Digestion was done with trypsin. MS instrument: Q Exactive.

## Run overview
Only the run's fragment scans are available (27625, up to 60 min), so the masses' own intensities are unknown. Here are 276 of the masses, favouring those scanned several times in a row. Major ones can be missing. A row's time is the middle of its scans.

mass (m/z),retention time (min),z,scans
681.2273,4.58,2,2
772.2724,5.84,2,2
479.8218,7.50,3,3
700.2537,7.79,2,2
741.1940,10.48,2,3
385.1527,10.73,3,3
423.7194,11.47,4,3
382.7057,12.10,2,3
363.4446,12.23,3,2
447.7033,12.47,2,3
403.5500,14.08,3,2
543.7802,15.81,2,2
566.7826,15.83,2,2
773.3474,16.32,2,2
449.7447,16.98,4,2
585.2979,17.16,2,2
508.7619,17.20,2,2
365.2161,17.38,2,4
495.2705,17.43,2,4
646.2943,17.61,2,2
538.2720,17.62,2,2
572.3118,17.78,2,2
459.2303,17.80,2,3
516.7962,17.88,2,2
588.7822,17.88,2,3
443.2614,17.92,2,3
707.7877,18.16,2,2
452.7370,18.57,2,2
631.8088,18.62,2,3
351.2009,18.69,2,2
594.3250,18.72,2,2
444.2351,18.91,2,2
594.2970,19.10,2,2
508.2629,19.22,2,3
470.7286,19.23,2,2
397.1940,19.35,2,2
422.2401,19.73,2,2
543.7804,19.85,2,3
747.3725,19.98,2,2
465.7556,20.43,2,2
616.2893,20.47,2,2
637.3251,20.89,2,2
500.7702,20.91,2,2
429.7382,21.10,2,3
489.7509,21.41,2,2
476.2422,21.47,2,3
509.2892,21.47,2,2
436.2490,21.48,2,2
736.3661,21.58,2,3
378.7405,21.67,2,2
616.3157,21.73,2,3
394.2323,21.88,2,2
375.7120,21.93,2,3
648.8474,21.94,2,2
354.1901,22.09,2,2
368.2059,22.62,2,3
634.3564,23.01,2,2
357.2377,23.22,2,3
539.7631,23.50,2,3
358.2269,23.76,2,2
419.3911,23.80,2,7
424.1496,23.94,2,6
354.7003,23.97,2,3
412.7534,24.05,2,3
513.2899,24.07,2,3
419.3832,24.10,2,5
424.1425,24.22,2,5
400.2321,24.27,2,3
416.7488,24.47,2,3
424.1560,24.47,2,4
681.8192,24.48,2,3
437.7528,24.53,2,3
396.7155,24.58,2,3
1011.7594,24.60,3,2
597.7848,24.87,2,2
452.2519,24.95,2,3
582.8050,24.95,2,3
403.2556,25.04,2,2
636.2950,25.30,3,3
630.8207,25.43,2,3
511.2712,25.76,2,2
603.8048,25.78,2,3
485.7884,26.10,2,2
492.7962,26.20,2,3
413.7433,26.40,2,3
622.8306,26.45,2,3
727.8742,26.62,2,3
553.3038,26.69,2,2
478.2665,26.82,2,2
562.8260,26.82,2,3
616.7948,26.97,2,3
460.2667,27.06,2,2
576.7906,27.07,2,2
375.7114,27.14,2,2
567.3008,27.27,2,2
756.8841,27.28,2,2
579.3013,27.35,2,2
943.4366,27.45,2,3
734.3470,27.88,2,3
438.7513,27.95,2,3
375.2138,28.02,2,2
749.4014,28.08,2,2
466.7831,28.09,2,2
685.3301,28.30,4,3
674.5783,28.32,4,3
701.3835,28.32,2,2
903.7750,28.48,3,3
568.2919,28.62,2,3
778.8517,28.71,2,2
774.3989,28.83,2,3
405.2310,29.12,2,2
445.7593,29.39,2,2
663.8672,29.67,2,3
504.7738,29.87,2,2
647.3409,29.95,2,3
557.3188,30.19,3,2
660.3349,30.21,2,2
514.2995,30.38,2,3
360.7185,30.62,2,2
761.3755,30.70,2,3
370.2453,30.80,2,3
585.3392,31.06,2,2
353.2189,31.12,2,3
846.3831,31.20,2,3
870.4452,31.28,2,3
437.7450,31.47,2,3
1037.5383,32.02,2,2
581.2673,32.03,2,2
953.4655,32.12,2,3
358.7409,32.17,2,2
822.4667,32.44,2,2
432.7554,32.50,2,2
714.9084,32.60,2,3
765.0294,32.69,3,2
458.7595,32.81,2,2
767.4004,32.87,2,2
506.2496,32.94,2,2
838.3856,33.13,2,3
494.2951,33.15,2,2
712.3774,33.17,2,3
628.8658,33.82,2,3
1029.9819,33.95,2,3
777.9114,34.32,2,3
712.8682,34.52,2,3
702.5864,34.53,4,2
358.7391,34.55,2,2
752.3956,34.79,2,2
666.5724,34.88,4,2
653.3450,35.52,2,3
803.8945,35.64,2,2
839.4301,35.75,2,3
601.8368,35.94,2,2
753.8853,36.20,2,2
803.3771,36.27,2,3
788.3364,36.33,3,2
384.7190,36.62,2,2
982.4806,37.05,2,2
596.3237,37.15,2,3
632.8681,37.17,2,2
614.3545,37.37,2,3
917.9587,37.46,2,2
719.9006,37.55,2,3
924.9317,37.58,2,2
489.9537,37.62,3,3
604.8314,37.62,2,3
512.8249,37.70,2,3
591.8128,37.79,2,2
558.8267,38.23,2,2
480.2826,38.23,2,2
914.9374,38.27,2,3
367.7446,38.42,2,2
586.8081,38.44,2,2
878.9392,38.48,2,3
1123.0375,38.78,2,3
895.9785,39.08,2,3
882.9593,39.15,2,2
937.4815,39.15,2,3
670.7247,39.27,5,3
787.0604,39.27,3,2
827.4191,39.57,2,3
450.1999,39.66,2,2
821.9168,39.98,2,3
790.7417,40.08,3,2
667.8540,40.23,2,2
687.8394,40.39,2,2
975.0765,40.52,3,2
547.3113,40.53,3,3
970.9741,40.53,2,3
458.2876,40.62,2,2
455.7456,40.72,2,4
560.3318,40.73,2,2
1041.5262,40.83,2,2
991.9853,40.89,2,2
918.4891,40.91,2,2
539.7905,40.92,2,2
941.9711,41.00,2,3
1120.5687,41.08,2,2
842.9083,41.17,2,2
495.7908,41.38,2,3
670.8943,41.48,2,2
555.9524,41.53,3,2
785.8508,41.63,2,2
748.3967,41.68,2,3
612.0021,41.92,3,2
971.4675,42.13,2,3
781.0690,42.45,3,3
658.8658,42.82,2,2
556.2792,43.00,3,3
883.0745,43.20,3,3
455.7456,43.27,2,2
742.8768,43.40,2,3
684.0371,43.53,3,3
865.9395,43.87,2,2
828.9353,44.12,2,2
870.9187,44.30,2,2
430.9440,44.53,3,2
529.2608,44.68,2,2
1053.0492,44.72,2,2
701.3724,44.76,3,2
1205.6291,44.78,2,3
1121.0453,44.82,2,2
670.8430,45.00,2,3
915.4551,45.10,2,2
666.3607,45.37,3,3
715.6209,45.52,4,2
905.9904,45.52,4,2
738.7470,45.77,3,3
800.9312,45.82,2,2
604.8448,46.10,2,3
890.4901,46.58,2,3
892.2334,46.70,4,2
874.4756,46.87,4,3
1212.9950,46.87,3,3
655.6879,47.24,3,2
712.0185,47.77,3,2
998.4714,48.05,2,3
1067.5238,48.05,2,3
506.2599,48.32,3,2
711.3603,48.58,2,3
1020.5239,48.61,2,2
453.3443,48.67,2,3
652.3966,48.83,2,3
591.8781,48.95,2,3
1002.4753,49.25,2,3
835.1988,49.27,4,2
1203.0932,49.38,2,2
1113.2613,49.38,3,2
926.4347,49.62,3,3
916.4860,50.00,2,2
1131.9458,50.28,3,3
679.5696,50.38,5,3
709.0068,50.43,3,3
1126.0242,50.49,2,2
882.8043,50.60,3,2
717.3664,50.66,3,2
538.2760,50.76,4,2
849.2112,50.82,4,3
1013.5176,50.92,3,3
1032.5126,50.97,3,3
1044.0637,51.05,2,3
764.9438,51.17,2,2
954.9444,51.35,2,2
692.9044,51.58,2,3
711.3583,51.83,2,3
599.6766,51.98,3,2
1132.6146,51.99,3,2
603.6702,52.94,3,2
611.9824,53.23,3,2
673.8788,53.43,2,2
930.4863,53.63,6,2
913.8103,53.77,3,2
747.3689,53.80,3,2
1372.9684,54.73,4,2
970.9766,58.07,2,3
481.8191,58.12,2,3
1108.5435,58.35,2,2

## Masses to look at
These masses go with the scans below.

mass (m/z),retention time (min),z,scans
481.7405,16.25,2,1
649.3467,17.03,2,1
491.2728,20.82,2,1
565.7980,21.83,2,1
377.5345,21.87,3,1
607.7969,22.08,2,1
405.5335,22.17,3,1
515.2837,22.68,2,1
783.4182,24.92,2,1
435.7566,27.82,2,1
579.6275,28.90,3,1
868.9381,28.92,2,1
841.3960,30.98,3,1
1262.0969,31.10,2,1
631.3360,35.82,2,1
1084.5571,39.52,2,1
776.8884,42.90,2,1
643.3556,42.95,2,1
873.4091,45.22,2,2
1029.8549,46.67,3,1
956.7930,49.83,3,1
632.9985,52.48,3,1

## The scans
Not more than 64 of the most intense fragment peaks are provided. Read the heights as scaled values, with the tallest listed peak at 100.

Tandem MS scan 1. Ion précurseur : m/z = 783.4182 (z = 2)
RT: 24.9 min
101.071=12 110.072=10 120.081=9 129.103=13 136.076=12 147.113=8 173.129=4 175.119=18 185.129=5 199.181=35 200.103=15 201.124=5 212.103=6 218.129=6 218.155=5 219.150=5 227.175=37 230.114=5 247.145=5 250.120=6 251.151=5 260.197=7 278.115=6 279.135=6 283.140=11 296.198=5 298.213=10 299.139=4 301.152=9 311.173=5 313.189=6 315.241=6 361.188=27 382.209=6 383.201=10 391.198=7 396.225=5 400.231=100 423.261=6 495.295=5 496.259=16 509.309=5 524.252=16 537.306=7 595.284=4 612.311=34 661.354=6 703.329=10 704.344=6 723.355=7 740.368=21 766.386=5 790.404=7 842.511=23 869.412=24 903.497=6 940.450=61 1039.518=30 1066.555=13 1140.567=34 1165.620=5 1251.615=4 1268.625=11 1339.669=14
Assignment: LLAQTVAEQPDPQR
Probability: 99%
What each peak is: y1 = 175.12; y3 = 400.23; y5 = 612.31; y6 = 740.37; y7 = 869.41; y8 = 940.45; y9 = 1039.52; y10 = 1140.57; y11 = 1268.63; y12 = 1339.67; b2 = 227.18; b3 = 298.21; y3-17 = 383.20; y5-17 = 595.28; b5-18 = 509.31; a2 = 199.18; int. TV-28 = 173.13; int. LA = 185.13; int. AQ = 200.10; int. TV = 201.12; int. QT-18 = 212.10; int. QT = 230.11; int. AQT-18 = 283.14; int. AQT = 301.15; int. LAQ = 313.19; immonium Q = 101.07

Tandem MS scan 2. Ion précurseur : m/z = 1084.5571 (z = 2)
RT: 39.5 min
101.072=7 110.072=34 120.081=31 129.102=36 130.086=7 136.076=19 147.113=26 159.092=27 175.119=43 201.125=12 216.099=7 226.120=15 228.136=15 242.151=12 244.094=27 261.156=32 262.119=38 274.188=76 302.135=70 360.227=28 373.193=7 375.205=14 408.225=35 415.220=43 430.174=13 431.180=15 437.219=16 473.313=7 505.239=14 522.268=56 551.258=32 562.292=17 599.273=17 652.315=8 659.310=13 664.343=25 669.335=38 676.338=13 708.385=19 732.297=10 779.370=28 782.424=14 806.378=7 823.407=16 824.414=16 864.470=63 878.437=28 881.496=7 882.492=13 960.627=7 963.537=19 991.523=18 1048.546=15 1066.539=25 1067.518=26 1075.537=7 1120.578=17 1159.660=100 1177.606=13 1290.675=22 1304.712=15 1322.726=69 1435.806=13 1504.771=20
Assignment: NEWSNTIYPVVPGHEIVGR at M+1
Probability: 90%
What each peak is: y1 = 175.12; y8 = 864.47; y9 = 963.54; y11 = 1159.66; y12 = 1322.73; y13 = 1435.81; b2 = 244.09; b3 = 430.17; b6 = 732.30; y12-18 = 1304.71; a2 = 216.10; p-17^2+ = 1075.54; immonium H = 110.07; immonium Y = 136.08; immonium W = 159.09

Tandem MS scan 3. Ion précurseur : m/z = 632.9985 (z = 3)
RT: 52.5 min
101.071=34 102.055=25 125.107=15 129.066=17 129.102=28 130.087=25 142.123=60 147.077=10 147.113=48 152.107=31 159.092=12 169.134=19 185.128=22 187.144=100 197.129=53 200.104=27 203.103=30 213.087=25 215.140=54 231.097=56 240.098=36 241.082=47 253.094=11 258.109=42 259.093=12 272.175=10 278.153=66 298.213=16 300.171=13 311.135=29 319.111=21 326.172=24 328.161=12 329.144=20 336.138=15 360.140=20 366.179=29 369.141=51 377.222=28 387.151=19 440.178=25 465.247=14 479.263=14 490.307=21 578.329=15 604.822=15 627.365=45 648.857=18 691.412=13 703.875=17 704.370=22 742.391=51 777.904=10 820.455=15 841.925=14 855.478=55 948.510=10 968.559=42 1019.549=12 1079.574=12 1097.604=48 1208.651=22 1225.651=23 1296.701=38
Assignment: LTEEQAQELIDHLVMK
Probability: 99%
What each peak is: y1 = 147.11; y2 = 278.15; y3 = 377.22; y4 = 490.31; y5 = 627.37; y6 = 742.39; y7 = 855.48; y8 = 968.56; y9 = 1097.60; y10 = 1225.65; y11 = 1296.70; y11^2+ = 648.86; y14^2+ = 841.93; b2 = 215.14; y1-18 = 129.10; y1-17 = 130.09; y10-17^2+ = 604.82; y12-18^2+ = 703.88; y12-17^2+ = 704.37; b2-18 = 197.13; b3-18 = 326.17; a2 = 187.14; int. QA = 200.10; int. TE-28 = 203.10; int. TE-18 = 213.09; int. TE = 231.10; int. EQ-18 = 240.10; int. EE-18 = 241.08; int. DH = 253.09; int. EQ = 258.11; int. EE = 259.09; int. EQA-18 = 311.14; int. QAQ = 328.16; int. EQA = 329.14; int. TEE = 360.14; int. IDH = 366.18; int. EEQ-18 = 369.14; int. EEQ = 387.15; int. DHLV = 465.25; int. LIDH = 479.26; immonium Q = 101.07; immonium E = 102.06

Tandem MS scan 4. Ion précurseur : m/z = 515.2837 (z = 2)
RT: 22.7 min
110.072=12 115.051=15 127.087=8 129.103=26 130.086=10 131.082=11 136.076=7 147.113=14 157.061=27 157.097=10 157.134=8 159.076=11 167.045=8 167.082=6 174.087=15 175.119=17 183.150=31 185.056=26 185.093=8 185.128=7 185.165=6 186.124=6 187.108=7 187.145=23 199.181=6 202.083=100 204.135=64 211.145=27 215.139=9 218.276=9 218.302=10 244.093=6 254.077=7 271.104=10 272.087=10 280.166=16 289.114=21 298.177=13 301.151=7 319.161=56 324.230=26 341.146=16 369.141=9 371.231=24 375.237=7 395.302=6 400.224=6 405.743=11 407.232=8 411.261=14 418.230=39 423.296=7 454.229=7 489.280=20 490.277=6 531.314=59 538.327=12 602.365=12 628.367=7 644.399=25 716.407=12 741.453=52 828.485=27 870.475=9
Assignment: SNSPILVDGK
Probability: 99%
What each peak is: y1 = 147.11; y2 = 204.14; y3 = 319.16; y4 = 418.23; y5 = 531.31; y6 = 644.40; y7 = 741.45; y7^2+ = 371.23; y8 = 828.49; b2 = 202.08; b3 = 289.11; y1-18 = 129.10; y1-17 = 130.09; y2-18 = 186.12; y2-17 = 187.11; y3-18 = 301.15; y4-18 = 400.22; y8-18^2+ = 405.74; b2-17 = 185.06; b3-18 = 271.10; b3-17 = 272.09; b4-17 = 369.14; a2 = 174.09; int. SP-28 = 157.10; int. SP-18 = 167.08; int. PI-28 = 183.15; int. SP = 185.09; int. PI = 211.15; int. SPI-18 = 280.17; int. SPI = 298.18; int. PIL = 324.23; int. SPIL = 411.26; int. PILV = 423.30; int. PILVD = 538.33

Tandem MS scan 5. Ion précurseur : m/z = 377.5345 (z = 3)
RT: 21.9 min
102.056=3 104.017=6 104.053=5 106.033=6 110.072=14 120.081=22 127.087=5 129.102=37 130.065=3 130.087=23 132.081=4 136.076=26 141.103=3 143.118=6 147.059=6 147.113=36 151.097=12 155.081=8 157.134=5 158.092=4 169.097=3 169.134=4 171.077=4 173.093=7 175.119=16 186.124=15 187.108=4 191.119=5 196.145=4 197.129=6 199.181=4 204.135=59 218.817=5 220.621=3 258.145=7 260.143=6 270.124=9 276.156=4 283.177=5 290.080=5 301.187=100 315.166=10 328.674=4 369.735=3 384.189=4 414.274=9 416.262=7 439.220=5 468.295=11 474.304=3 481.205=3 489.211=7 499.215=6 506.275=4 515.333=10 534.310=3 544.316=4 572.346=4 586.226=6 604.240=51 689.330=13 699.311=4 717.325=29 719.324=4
Assignment: KGEC(pam)DLIPGK
Probability: 99%
What each peak is: y1 = 147.11; y2 = 204.14; y3 = 301.19; y3^2+ = 151.10; y4 = 414.27; b2 = 186.12; b3 = 315.17; b4 = 489.21; b5 = 604.24; b6 = 717.33; y1-18 = 129.10; y1-17 = 130.09; y2-17 = 187.11; y3-18 = 283.18; b2-17 = 169.10; b5-18 = 586.23; b6-18 = 699.31; a6 = 689.33; int. PG-28 = 127.09; int. PG = 155.08; int. C(pam)D = 290.08; immonium E = 102.06

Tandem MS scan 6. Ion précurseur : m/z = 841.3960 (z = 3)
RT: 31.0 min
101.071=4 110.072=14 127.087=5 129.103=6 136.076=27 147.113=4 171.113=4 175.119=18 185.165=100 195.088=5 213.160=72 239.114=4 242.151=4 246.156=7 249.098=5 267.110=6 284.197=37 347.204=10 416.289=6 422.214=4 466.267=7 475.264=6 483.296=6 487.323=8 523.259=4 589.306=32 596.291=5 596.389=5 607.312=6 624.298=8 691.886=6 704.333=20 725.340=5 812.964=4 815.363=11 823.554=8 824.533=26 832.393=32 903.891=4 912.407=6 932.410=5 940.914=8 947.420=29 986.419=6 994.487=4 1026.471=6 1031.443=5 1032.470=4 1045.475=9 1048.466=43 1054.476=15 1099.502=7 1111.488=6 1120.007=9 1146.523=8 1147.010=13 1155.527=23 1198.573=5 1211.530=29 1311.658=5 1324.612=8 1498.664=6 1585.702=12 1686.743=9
Assignment: LVAMGGIGHTSC(pam)LYTDQDNQTAR
Probability: 99%
What each peak is: y1 = 175.12; y2 = 246.16; y3 = 347.20; y4 = 475.26; y5 = 589.31; y6 = 704.33; y7 = 832.39; y8 = 947.42; y9 = 1048.47; y10 = 1211.53; y11 = 1324.61; y12 = 1498.66; y13 = 1585.70; y14 = 1686.74; y15^2+ = 912.41; y16^2+ = 940.91; y19^2+ = 1054.48; y20^2+ = 1120.01; y21^2+ = 1155.53; b2 = 213.16; b3 = 284.20; b12 = 1198.57; b13 = 1311.66; y7-17 = 815.36; y9-17 = 1031.44; y15-17^2+ = 903.89; y19-18^2+ = 1045.48; y20-17^2+ = 1111.49; y21-17^2+ = 1147.01; a2 = 185.17; int. VA = 171.11; int. GH = 195.09; int. HT = 239.11; immonium Q = 101.07; immonium H = 110.07; immonium Y = 136.08

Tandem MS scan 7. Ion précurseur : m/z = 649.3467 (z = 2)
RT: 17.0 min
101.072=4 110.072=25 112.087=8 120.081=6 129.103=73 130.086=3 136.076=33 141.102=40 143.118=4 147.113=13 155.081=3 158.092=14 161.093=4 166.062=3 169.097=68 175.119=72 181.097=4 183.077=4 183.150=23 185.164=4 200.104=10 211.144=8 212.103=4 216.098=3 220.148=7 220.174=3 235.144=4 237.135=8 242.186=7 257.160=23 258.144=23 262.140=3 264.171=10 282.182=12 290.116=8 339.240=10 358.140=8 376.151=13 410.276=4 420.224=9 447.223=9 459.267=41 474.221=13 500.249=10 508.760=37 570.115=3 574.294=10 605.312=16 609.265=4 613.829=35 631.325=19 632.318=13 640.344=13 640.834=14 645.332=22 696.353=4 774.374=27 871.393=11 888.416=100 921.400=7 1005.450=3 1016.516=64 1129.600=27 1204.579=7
Assignment: APIKNEADNGLR
Probability: 99%
What each peak is: y1 = 175.12; y4 = 459.27; y5 = 574.29; y6 = 645.33; y7 = 774.37; y8 = 888.42; y9 = 1016.52; y9^2+ = 508.76; y10 = 1129.60; y11^2+ = 613.83; b2 = 169.10; b3 = 282.18; b4 = 410.28; y1-17 = 158.09; y8-17 = 871.39; y9-17^2+ = 500.25; y11-17^2+ = 605.31; b3-18 = 264.17; a2 = 141.10; p-18^2+ = 640.34; p-17^2+ = 640.83; int. PI-28 = 183.15; int. PI = 211.14; int. IK = 242.19; int. PIK = 339.24; immonium R-17 = 112.09

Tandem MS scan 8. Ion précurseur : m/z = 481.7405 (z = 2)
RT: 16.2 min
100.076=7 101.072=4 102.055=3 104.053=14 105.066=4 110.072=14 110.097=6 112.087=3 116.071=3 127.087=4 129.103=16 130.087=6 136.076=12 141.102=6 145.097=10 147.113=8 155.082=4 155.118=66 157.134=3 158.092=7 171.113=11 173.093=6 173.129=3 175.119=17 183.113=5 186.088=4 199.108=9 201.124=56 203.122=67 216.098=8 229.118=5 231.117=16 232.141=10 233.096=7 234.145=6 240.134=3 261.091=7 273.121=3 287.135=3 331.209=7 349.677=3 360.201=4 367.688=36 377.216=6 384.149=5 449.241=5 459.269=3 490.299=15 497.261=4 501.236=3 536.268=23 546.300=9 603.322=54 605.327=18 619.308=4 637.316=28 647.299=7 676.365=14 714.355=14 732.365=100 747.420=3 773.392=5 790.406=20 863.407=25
Assignment: VMEGSQVGR
Probability: 99%
What each peak is: y1 = 175.12; y2 = 232.14; y3 = 331.21; y4 = 459.27; y5 = 546.30; y6 = 603.32; y7 = 732.37; y8 = 863.41; b2 = 231.12; y1-17 = 158.09; y7-18 = 714.36; a2 = 203.12; int. GSQ = 273.12; immonium Q = 101.07; immonium E = 102.06; immonium M = 104.05; immonium R-17 = 112.09

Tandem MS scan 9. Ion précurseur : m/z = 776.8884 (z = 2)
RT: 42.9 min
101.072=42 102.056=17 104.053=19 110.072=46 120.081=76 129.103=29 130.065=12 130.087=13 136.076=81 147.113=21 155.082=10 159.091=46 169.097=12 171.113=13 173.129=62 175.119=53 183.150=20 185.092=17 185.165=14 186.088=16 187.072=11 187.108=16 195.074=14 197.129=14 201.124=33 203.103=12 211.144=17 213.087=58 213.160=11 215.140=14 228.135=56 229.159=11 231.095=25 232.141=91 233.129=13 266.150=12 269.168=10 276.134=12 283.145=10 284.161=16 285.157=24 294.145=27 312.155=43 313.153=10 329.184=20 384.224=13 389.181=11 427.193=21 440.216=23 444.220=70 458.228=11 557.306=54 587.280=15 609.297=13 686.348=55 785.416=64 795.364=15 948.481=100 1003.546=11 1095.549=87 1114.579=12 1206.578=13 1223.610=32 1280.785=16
Assignment: ETVQFYVELPN(deam)GR
Probability: 98%
What each peak is: y1 = 175.12; y2 = 232.14; y4 = 444.22; y5 = 557.31; y6 = 686.35; y7 = 785.42; y8 = 948.48; y9 = 1095.55; y10 = 1223.61; b2 = 231.10; b4 = 458.23; y4-17 = 427.19; y10-17 = 1206.58; b2-18 = 213.09; b3-18 = 312.16; b4-18 = 440.22; b5-18 = 587.28; a1 = 102.06; a2 = 203.10; int. TV-28 = 173.13; int. LP-28 = 183.15; int. TV = 201.12; int. LP = 211.14; int. VQ = 228.14; int. QF = 276.13; int. TVQ = 329.18; immonium Q = 101.07; immonium F = 120.08; immonium Y = 136.08

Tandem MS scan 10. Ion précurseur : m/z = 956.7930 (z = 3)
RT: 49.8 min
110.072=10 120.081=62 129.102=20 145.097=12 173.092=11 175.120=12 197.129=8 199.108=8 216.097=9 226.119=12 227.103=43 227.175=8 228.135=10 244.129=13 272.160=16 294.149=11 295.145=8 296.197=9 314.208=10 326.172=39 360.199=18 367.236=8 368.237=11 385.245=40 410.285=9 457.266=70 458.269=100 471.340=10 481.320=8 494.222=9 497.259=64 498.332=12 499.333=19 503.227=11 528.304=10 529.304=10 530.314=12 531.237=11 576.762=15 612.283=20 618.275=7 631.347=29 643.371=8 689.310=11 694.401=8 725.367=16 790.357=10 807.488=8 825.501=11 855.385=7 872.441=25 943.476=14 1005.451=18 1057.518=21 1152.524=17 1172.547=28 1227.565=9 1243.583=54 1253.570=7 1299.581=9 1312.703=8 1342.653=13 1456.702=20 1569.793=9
Assignment: TADKDSATSQFFLNVADNAFLDHGQR
Probability: 99%
What each peak is: y1 = 175.12; y3 = 360.20; y4 = 497.26; y5 = 612.28; y6 = 725.37; y7 = 872.44; y8 = 943.48; y9 = 1057.52; y10 = 1172.55; y11 = 1243.58; y12 = 1342.65; y13 = 1456.70; y14 = 1569.79; b2 = 173.09; b5 = 531.24; b6 = 618.28; b7 = 689.31; b8 = 790.36; b10 = 1005.45; b10^2+ = 503.23; b11 = 1152.52; b11^2+ = 576.76; b12 = 1299.58; b10-18^2+ = 494.22; a2 = 145.10; int. SQ = 216.10; int. LN = 228.14; int. DK = 244.13; int. FF = 295.15; immonium H = 110.07; immonium F = 120.08

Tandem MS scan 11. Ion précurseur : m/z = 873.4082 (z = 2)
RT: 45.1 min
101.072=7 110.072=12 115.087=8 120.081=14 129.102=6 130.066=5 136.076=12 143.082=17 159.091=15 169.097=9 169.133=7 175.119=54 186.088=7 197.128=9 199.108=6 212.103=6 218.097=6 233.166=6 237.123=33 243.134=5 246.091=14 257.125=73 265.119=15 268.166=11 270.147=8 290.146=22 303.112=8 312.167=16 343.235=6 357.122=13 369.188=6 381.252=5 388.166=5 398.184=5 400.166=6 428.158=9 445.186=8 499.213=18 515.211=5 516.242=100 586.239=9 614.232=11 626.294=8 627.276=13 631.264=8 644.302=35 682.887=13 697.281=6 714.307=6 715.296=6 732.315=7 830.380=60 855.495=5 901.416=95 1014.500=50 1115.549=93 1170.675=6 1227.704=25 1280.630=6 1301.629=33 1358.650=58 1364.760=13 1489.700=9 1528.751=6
Assignment: AANMGWTIAWQPEDR
Probability: 99%
What each peak is: y1 = 175.12; y2 = 290.15; y4 = 516.24; y5 = 644.30; y6 = 830.38; y7 = 901.42; y8 = 1014.50; y9 = 1115.55; y10 = 1301.63; y11 = 1358.65; y12 = 1489.70; b2 = 143.08; b3 = 257.13; b4 = 388.17; b5 = 445.19; b6 = 631.26; b7 = 732.32; y4-17 = 499.21; y5-18 = 626.29; y5-17 = 627.28; b5-17 = 428.16; b7-18 = 714.31; a2 = 115.09; int. AN = 186.09; int. NM-28 = 218.10; int. NM = 246.09; int. NMG = 303.11; immonium Q = 101.07; immonium W = 159.09

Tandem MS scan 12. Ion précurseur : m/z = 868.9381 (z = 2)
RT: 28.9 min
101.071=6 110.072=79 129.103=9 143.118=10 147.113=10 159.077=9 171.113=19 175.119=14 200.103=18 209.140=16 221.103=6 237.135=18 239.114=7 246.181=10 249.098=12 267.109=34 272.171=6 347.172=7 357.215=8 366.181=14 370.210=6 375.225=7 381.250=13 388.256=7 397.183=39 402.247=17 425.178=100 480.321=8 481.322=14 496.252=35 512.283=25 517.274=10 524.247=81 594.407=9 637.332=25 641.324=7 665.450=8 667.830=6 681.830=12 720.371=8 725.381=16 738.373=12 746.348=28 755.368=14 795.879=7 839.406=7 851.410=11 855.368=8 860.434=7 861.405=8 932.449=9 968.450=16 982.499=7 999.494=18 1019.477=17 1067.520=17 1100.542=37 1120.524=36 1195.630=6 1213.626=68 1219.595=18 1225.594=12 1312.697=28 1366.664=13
Assignment: SAEHVLTMLNEHEVK
Probability: 99%
What each peak is: y1 = 147.11; y2 = 246.18; y3 = 375.23; y4 = 512.28; y5 = 641.32; y6 = 755.37; y8 = 999.49; y9 = 1100.54; y10 = 1213.63; y11 = 1312.70; y12^2+ = 725.38; b2 = 159.08; b4 = 425.18; b5 = 524.25; b6 = 637.33; b7 = 738.37; b9 = 982.50; b11 = 1225.59; b12^2+ = 681.83; b13^2+ = 746.35; b14^2+ = 795.88; y1-18 = 129.10; y3-18 = 357.22; b7-18 = 720.37; b8-18 = 851.41; a4 = 397.18; a5 = 496.25; int. HV-28 = 209.14; int. HV = 237.14; int. EH-28 = 239.11; int. EH-18 = 249.10; int. EH = 267.11; immonium H = 110.07

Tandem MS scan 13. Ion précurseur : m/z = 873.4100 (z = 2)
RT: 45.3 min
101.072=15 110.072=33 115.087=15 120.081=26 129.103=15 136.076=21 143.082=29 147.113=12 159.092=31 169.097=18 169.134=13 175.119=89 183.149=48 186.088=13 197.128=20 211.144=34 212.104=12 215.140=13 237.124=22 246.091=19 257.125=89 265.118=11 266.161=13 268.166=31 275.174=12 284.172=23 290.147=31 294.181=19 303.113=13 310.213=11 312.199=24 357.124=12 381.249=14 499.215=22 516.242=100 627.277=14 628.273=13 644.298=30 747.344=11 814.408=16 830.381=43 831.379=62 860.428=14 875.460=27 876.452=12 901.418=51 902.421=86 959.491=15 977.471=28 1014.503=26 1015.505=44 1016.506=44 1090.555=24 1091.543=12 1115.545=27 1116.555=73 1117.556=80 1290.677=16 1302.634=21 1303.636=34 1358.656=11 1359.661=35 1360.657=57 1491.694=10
The same precursor as scan 11 and at about the same time. The peaks in common include scan 11's y2, y4, y5, y6, y7, y8, y9 and y11.
Assignment: AANMGWTIAWQPEDR
Probability: 99%
What each peak is: y1 = 175.12; y2 = 290.15; y4 = 516.24; y5 = 644.30; y6 = 830.38; y7 = 901.42; y8 = 1014.50; y9 = 1115.55; y11 = 1358.66; b2 = 143.08; b3 = 257.13; y4-17 = 499.22; y5-17 = 627.28; a2 = 115.09; int. NMG = 303.11; immonium Q = 101.07; immonium W = 159.09

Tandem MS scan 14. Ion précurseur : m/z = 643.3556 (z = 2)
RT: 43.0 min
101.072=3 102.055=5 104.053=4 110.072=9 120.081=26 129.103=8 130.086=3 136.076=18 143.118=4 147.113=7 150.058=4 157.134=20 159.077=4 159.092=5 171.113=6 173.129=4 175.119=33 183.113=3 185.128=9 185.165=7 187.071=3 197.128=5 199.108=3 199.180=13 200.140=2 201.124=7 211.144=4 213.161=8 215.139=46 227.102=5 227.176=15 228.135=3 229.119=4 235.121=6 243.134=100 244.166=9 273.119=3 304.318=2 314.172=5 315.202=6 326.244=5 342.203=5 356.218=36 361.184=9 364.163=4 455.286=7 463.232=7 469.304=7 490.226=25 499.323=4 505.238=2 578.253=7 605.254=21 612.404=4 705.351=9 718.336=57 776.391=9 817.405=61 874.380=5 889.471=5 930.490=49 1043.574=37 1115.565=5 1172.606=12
Assignment: IEILVLDEADR
Probability: 99%
What each peak is: y1 = 175.12; y3 = 361.18; y4 = 490.23; y5 = 605.25; y6 = 718.34; y7 = 817.41; y8 = 930.49; y9 = 1043.57; y10 = 1172.61; b2 = 243.13; b3 = 356.22; b4 = 469.30; y2-17 = 273.12; a2 = 215.14; int. AD-28 = 159.08; int. LV-28 = 185.17; int. AD = 187.07; int. IL-28 = 199.18; int. LD-28 = 201.12; int. LV = 213.16; int. IL = 227.18; int. LD = 229.12; int. ILV = 326.24; int. EILV = 455.29; immonium E = 102.06

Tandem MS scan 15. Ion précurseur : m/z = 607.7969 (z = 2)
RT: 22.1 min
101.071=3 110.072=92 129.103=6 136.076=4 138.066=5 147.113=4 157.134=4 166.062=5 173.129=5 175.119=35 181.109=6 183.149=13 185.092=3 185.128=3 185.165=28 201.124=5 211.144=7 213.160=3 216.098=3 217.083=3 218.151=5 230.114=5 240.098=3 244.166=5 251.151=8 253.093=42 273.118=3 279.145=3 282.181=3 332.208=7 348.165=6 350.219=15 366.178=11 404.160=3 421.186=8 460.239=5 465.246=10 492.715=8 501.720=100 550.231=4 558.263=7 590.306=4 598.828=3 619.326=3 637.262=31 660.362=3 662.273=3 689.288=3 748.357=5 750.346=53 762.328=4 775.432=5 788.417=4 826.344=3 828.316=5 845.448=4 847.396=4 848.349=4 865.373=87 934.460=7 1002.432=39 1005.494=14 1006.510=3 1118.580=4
Assignment: VIHDISEMDR
Probability: 99%
What each peak is: y1 = 175.12; y3 = 421.19; y4 = 550.23; y5 = 637.26; y6 = 750.35; y7 = 865.37; y8 = 1002.43; y8^2+ = 501.72; y9^2+ = 558.26; b2 = 213.16; b3 = 350.22; b4 = 465.25; y2-17 = 273.12; y3-17 = 404.16; y7-17 = 848.35; y8-18^2+ = 492.72; b3-18 = 332.21; a2 = 185.17; int. IS-28 = 173.13; int. IS = 201.12; int. SE = 217.08; int. IH = 251.15; int. HD = 253.09; int. IHD = 366.18; immonium H = 110.07

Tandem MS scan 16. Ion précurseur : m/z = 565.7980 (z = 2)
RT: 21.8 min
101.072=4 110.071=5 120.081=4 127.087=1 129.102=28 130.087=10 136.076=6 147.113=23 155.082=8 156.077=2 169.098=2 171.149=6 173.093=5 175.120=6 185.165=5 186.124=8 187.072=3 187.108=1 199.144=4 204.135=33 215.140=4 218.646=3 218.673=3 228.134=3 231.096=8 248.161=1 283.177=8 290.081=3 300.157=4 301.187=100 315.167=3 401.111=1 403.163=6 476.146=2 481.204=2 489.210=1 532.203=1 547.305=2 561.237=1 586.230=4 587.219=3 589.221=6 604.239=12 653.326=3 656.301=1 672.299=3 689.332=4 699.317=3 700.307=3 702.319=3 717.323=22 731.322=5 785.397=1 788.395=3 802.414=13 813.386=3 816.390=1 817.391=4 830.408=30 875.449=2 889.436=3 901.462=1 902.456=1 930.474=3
The same neutral mass as scan 5, at another charge and at about the same time. Shared peaks include that scan's b2, b3, b4, b5, b6, y1, y2 and y3.
Assignment: KGEC(pam)DLIPGK
Probability: 99%
What each peak is: y1 = 147.11; y2 = 204.14; y3 = 301.19; b2 = 186.12; b3 = 315.17; b4 = 489.21; b5 = 604.24; b6 = 717.32; b7 = 830.41; y1-18 = 129.10; y1-17 = 130.09; y2-17 = 187.11; y3-18 = 283.18; b2-17 = 169.10; b5-18 = 586.23; b5-17 = 587.22; b6-18 = 699.32; b7-17 = 813.39; a6 = 689.33; a7 = 802.41; int. PG-28 = 127.09; int. PG = 155.08; int. GE = 187.07; int. C(pam)D = 290.08; int. C(pam)DL = 403.16; int. GEC(pam)D = 476.15

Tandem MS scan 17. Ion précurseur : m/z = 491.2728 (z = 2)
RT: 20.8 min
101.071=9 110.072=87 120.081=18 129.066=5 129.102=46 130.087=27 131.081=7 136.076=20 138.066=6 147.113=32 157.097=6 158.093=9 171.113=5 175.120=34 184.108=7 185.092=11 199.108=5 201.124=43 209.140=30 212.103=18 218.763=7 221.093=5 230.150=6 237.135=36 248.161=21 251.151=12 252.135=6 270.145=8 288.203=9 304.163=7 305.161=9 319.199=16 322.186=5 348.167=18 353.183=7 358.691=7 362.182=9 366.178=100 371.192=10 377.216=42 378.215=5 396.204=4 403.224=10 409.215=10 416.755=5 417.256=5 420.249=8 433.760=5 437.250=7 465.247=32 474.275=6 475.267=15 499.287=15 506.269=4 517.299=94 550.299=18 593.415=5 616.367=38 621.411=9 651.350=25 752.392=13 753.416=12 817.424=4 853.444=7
Assignment: DLHVPTATK
Probability: 99%
What each peak is: y1 = 147.11; y2 = 248.16; y3 = 319.20; y4 = 420.25; y5 = 517.30; y6 = 616.37; y7^2+ = 377.22; y8^2+ = 433.76; b3 = 366.18; b4 = 465.25; y1-18 = 129.10; y1-17 = 130.09; y2-18 = 230.15; y5-18 = 499.29; b3-18 = 348.17; b7-18^2+ = 358.69; b8-18 = 817.42; b8-18^2+ = 409.22; a2 = 201.12; a4 = 437.25; int. PT-28 = 171.11; int. PT = 199.11; int. HV-28 = 209.14; int. HV = 237.14; int. LH = 251.15; int. PTA-18 = 252.14; int. PTA = 270.15; int. PTAT = 371.19; immonium H = 110.07
Further peaks fit a co-eluting peptide: GATTTFVER (2+), giving b2 = 129.07; y1 = 175.12; y2 = 304.16; y4 = 550.30; y5 = 651.35; y6 = 752.39; y7 = 853.44

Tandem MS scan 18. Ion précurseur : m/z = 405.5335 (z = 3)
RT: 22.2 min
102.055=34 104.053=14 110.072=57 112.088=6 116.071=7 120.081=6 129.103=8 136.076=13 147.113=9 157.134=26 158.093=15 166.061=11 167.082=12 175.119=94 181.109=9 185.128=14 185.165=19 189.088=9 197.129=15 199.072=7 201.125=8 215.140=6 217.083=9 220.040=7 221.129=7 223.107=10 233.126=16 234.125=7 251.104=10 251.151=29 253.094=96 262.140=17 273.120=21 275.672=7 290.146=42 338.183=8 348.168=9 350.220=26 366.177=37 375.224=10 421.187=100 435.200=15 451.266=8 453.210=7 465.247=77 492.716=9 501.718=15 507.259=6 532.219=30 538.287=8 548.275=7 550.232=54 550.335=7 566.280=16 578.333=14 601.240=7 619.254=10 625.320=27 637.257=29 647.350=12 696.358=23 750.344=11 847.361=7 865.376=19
Same neutral mass as scan 15, at another charge and at about the same time. The peaks in common include that scan's b4, y1, y3, y4, y5, y6, y7 and y8^2+.
Assignment: VIHDISEMDR
Probability: 99%
What each peak is: y1 = 175.12; y2 = 290.15; y3 = 421.19; y4 = 550.23; y5 = 637.26; y6 = 750.34; y7 = 865.38; y8^2+ = 501.72; b3 = 350.22; b4 = 465.25; b4^2+ = 233.13; b5 = 578.33; y1-17 = 158.09; y2-17 = 273.12; y4-18 = 532.22; y5-18 = 619.25; y7-18 = 847.36; y8-18^2+ = 492.72; b6-18 = 647.35; a2 = 185.17; a5 = 550.34; int. SE-28 = 189.09; int. SE-18 = 199.07; int. IS = 201.13; int. SE = 217.08; int. IH = 251.15; int. HD = 253.09; int. IHD = 366.18; int. HDIS = 453.21; immonium E = 102.06; immonium M = 104.05; immonium H = 110.07; immonium R-17 = 112.09
Further peaks fit a co-eluting peptide: LASYLDK (2+), giving y1 = 147.11; b2 = 185.13; y2 = 262.14; y3 = 375.22; y4 = 538.29; y5 = 625.32; y6 = 696.36

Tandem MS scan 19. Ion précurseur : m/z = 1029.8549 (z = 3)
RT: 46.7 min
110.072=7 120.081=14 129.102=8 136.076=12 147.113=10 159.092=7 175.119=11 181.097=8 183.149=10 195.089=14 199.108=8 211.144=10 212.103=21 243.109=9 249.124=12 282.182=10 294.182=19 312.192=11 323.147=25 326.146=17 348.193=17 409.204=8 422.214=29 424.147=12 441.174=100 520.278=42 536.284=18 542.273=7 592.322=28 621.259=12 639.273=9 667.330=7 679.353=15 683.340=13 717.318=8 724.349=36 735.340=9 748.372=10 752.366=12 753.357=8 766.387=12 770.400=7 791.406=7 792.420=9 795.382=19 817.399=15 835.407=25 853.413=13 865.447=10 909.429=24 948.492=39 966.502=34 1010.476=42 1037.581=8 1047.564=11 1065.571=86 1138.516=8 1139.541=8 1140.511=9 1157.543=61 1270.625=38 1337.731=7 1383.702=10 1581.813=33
Assignment: GHQVVASSSLVPNNDPTLLFTNAGMNQFK at M+1
Probability: 55%
Next best: GHQVVASSSLVPDNDPTLLFTNAGMNQFK 30%
What each peak is (top candidate): y1 = 147.11; y2 = 294.18; y4 = 536.28; y5 = 667.33; y6 = 724.35; y7 = 795.38; y8 = 909.43; y9 = 1010.48; y10 = 1157.54; y11 = 1270.63; y12 = 1383.70; y14 = 1581.81; y14^2+ = 791.41; b2 = 195.09; b3 = 323.15; b4 = 422.21; b6 = 592.32; b7 = 679.35; b8 = 766.39; b9 = 853.41; b10 = 966.50; b11 = 1065.57; y1-18 = 129.10; y10-18 = 1139.54; y10-17 = 1140.51; b8-18 = 748.37; b9-18 = 835.41; b10-18 = 948.49; b11-18 = 1047.56; a11 = 1037.58; int. PT-18 = 181.10; int. PT = 199.11; int. PN = 212.10; int. NQ = 243.11; int. FT = 249.12; int. PTL = 312.19; int. PNN = 326.15; int. PNND = 441.17; int. PNNDPT = 639.27; immonium H = 110.07; immonium F = 120.08

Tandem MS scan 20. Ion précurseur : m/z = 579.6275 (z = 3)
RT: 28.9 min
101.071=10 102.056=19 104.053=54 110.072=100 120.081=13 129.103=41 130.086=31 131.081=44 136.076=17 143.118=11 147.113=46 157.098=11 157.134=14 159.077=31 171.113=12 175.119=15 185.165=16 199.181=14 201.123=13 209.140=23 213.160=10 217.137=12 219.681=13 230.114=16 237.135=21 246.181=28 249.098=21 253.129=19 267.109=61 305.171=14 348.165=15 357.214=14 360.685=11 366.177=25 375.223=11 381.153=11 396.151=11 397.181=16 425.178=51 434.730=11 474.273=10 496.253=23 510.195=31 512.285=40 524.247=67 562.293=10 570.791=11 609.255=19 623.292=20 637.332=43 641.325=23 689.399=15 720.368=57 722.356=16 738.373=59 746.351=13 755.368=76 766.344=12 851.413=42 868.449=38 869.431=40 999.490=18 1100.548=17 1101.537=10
The same neutral mass as scan 12, at another charge and at about the same time. Recurring here: scan 12's y1, y2, y3, y4, y5, y6, y8 and y9.
Assignment: SAEHVLTMLNEHEVK
Probability: 99%
What each peak is: y1 = 147.11; y2 = 246.18; y3 = 375.22; y4 = 512.29; y5 = 641.33; y6 = 755.37; y7 = 868.45; y7^2+ = 434.73; y8 = 999.49; y9 = 1100.55; b2 = 159.08; b4 = 425.18; b5 = 524.25; b6 = 637.33; b7 = 738.37; b8 = 869.43; b13^2+ = 746.35; y1-18 = 129.10; y1-17 = 130.09; y3-18 = 357.21; b7-18 = 720.37; b7-18^2+ = 360.69; b8-18 = 851.41; a2 = 131.08; a4 = 397.18; a5 = 496.25; int. VL-28 = 185.17; int. HV-28 = 209.14; int. VL = 213.16; int. HV = 237.14; int. EH-18 = 249.10; int. EH = 267.11; int. EHV-18 = 348.17; int. EHV = 366.18; int. NEH = 381.15; int. EHE = 396.15; int. NEHE = 510.20; immonium E = 102.06; immonium M = 104.05; immonium H = 110.07

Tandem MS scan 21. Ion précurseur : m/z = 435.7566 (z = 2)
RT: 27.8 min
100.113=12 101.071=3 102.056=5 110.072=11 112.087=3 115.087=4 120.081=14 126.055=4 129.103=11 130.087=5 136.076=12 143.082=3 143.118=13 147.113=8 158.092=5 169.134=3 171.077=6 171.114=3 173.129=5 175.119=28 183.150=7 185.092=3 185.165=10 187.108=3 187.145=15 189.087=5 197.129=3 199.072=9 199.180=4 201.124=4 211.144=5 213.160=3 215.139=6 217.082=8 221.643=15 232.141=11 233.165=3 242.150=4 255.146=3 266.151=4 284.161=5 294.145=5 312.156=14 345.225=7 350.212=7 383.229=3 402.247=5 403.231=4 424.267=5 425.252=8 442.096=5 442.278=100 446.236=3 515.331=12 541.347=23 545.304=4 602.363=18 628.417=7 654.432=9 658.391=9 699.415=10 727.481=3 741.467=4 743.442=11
Assignment: ESIVPLGR
Probability: 99%
What each peak is: y1 = 175.12; y2 = 232.14; y3 = 345.23; y4 = 442.28; y4^2+ = 221.64; y5 = 541.35; y6 = 654.43; y7 = 741.47; b2 = 217.08; y1-17 = 158.09; y4-18 = 424.27; y4-17 = 425.25; b2-18 = 199.07; b3-18 = 312.16; a1 = 102.06; a2 = 189.09; int. LG-28 = 143.12; int. VP-28 = 169.13; int. LG = 171.11; int. SI-28 = 173.13; int. PL-28 = 183.15; int. IV-28 = 185.17; int. VP = 197.13; int. SI = 201.12; int. PL = 211.14; int. IV = 213.16; immonium R-17 = 112.09

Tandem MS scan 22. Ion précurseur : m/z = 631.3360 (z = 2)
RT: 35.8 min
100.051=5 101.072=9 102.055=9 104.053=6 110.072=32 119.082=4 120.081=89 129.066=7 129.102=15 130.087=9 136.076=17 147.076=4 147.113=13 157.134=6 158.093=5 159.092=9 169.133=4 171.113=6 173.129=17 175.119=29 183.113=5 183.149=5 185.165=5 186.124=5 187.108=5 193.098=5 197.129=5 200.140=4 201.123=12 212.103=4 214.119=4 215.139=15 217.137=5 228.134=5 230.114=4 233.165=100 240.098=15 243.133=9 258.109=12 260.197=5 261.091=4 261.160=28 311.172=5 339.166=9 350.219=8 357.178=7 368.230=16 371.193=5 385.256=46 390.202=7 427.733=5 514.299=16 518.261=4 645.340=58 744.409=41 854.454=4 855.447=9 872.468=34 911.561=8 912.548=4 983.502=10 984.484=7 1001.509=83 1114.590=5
Assignment: FIEQVMEPIR
Probability: 99%
What each peak is: y1 = 175.12; y3 = 385.26; y4 = 514.30; y5 = 645.34; y6 = 744.41; y7 = 872.47; y8 = 1001.51; y9 = 1114.59; b2 = 261.16; b3 = 390.20; b4 = 518.26; y1-17 = 158.09; y3-17 = 368.23; y7-18 = 854.45; y7-17 = 855.45; y7-18^2+ = 427.73; y8-18 = 983.50; y8-17 = 984.48; a2 = 233.17; int. QV-28 = 200.14; int. IE-28 = 215.14; int. QV = 228.13; int. EQ-28 = 230.11; int. EQ-18 = 240.10; int. IE = 243.13; int. EQ = 258.11; int. ME = 261.09; int. EQV-18 = 339.17; int. EQV = 357.18; int. IEQ = 371.19; immonium Q = 101.07; immonium E = 102.06; immonium M = 104.05; immonium F = 120.08

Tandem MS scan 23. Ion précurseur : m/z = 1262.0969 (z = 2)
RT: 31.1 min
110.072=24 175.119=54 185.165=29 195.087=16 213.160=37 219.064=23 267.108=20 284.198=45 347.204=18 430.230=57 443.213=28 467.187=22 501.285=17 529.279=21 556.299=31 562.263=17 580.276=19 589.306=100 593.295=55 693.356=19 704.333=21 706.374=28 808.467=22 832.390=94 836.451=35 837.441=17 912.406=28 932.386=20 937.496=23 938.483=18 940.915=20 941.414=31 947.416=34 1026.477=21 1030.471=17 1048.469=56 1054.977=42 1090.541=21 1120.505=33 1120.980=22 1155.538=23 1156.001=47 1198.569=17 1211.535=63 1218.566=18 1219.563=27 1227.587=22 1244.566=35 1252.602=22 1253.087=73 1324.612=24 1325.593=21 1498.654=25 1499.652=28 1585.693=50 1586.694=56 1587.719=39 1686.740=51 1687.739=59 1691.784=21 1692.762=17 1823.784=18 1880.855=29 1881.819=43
Assignment: LVAMGGIGHTSC(pam)LYTDQDNQTAR at M+1
Probability: 99%
What each peak is: y1 = 175.12; y3 = 347.20; y5 = 589.31; y6 = 704.33; y7 = 832.39; y8 = 947.42; y9 = 1048.47; y10 = 1211.54; y11 = 1324.61; y12 = 1498.65; y13 = 1585.69; y14 = 1686.74; y15 = 1823.78; y15^2+ = 912.41; y16^2+ = 940.92; b2 = 213.16; b3 = 284.20; b6 = 529.28; b9 = 836.45; b10 = 937.50; b12 = 1198.57; a2 = 185.17; a6 = 501.29; p-18^2+ = 1252.60; p-17^2+ = 1253.09; int. GH = 195.09; immonium H = 110.07; y16^2+ isotope = 941.41; y12 isotope = 1499.65; y13 isotope = 1586.69; y14 isotope = 1687.74

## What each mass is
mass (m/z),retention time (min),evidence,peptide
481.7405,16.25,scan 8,VMEGSQVGR
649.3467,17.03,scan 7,APIKNEADNGLR
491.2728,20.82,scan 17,DLHVPTATK
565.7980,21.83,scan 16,KGEC(pam)DLIPGK
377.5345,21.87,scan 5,KGEC(pam)DLIPGK
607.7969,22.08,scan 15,VIHDISEMDR
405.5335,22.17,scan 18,VIHDISEMDR
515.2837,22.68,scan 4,SNSPILVDGK
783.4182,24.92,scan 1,LLAQTVAEQPDPQR
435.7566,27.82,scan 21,ESIVPLGR
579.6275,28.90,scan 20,SAEHVLTMLNEHEVK
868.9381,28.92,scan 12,SAEHVLTMLNEHEVK
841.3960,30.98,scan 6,LVAMGGIGHTSC(pam)LYTDQDNQTAR
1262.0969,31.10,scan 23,LVAMGGIGHTSC(pam)LYTDQDNQTAR at M+1
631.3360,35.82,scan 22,FIEQVMEPIR
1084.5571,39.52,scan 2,NEWSNTIYPVVPGHEIVGR at M+1
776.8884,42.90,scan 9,ETVQFYVELPN(deam)GR
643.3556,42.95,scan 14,IEILVLDEADR
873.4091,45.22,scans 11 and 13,AANMGWTIAWQPEDR
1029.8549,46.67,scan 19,GHQVVASSSLVPNNDPTLLFTNAGMNQFK at M+1 (uncertain)
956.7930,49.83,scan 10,TADKDSATSQFFLNVADNAFLDHGQR
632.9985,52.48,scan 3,LTEEQAQELIDHLVMK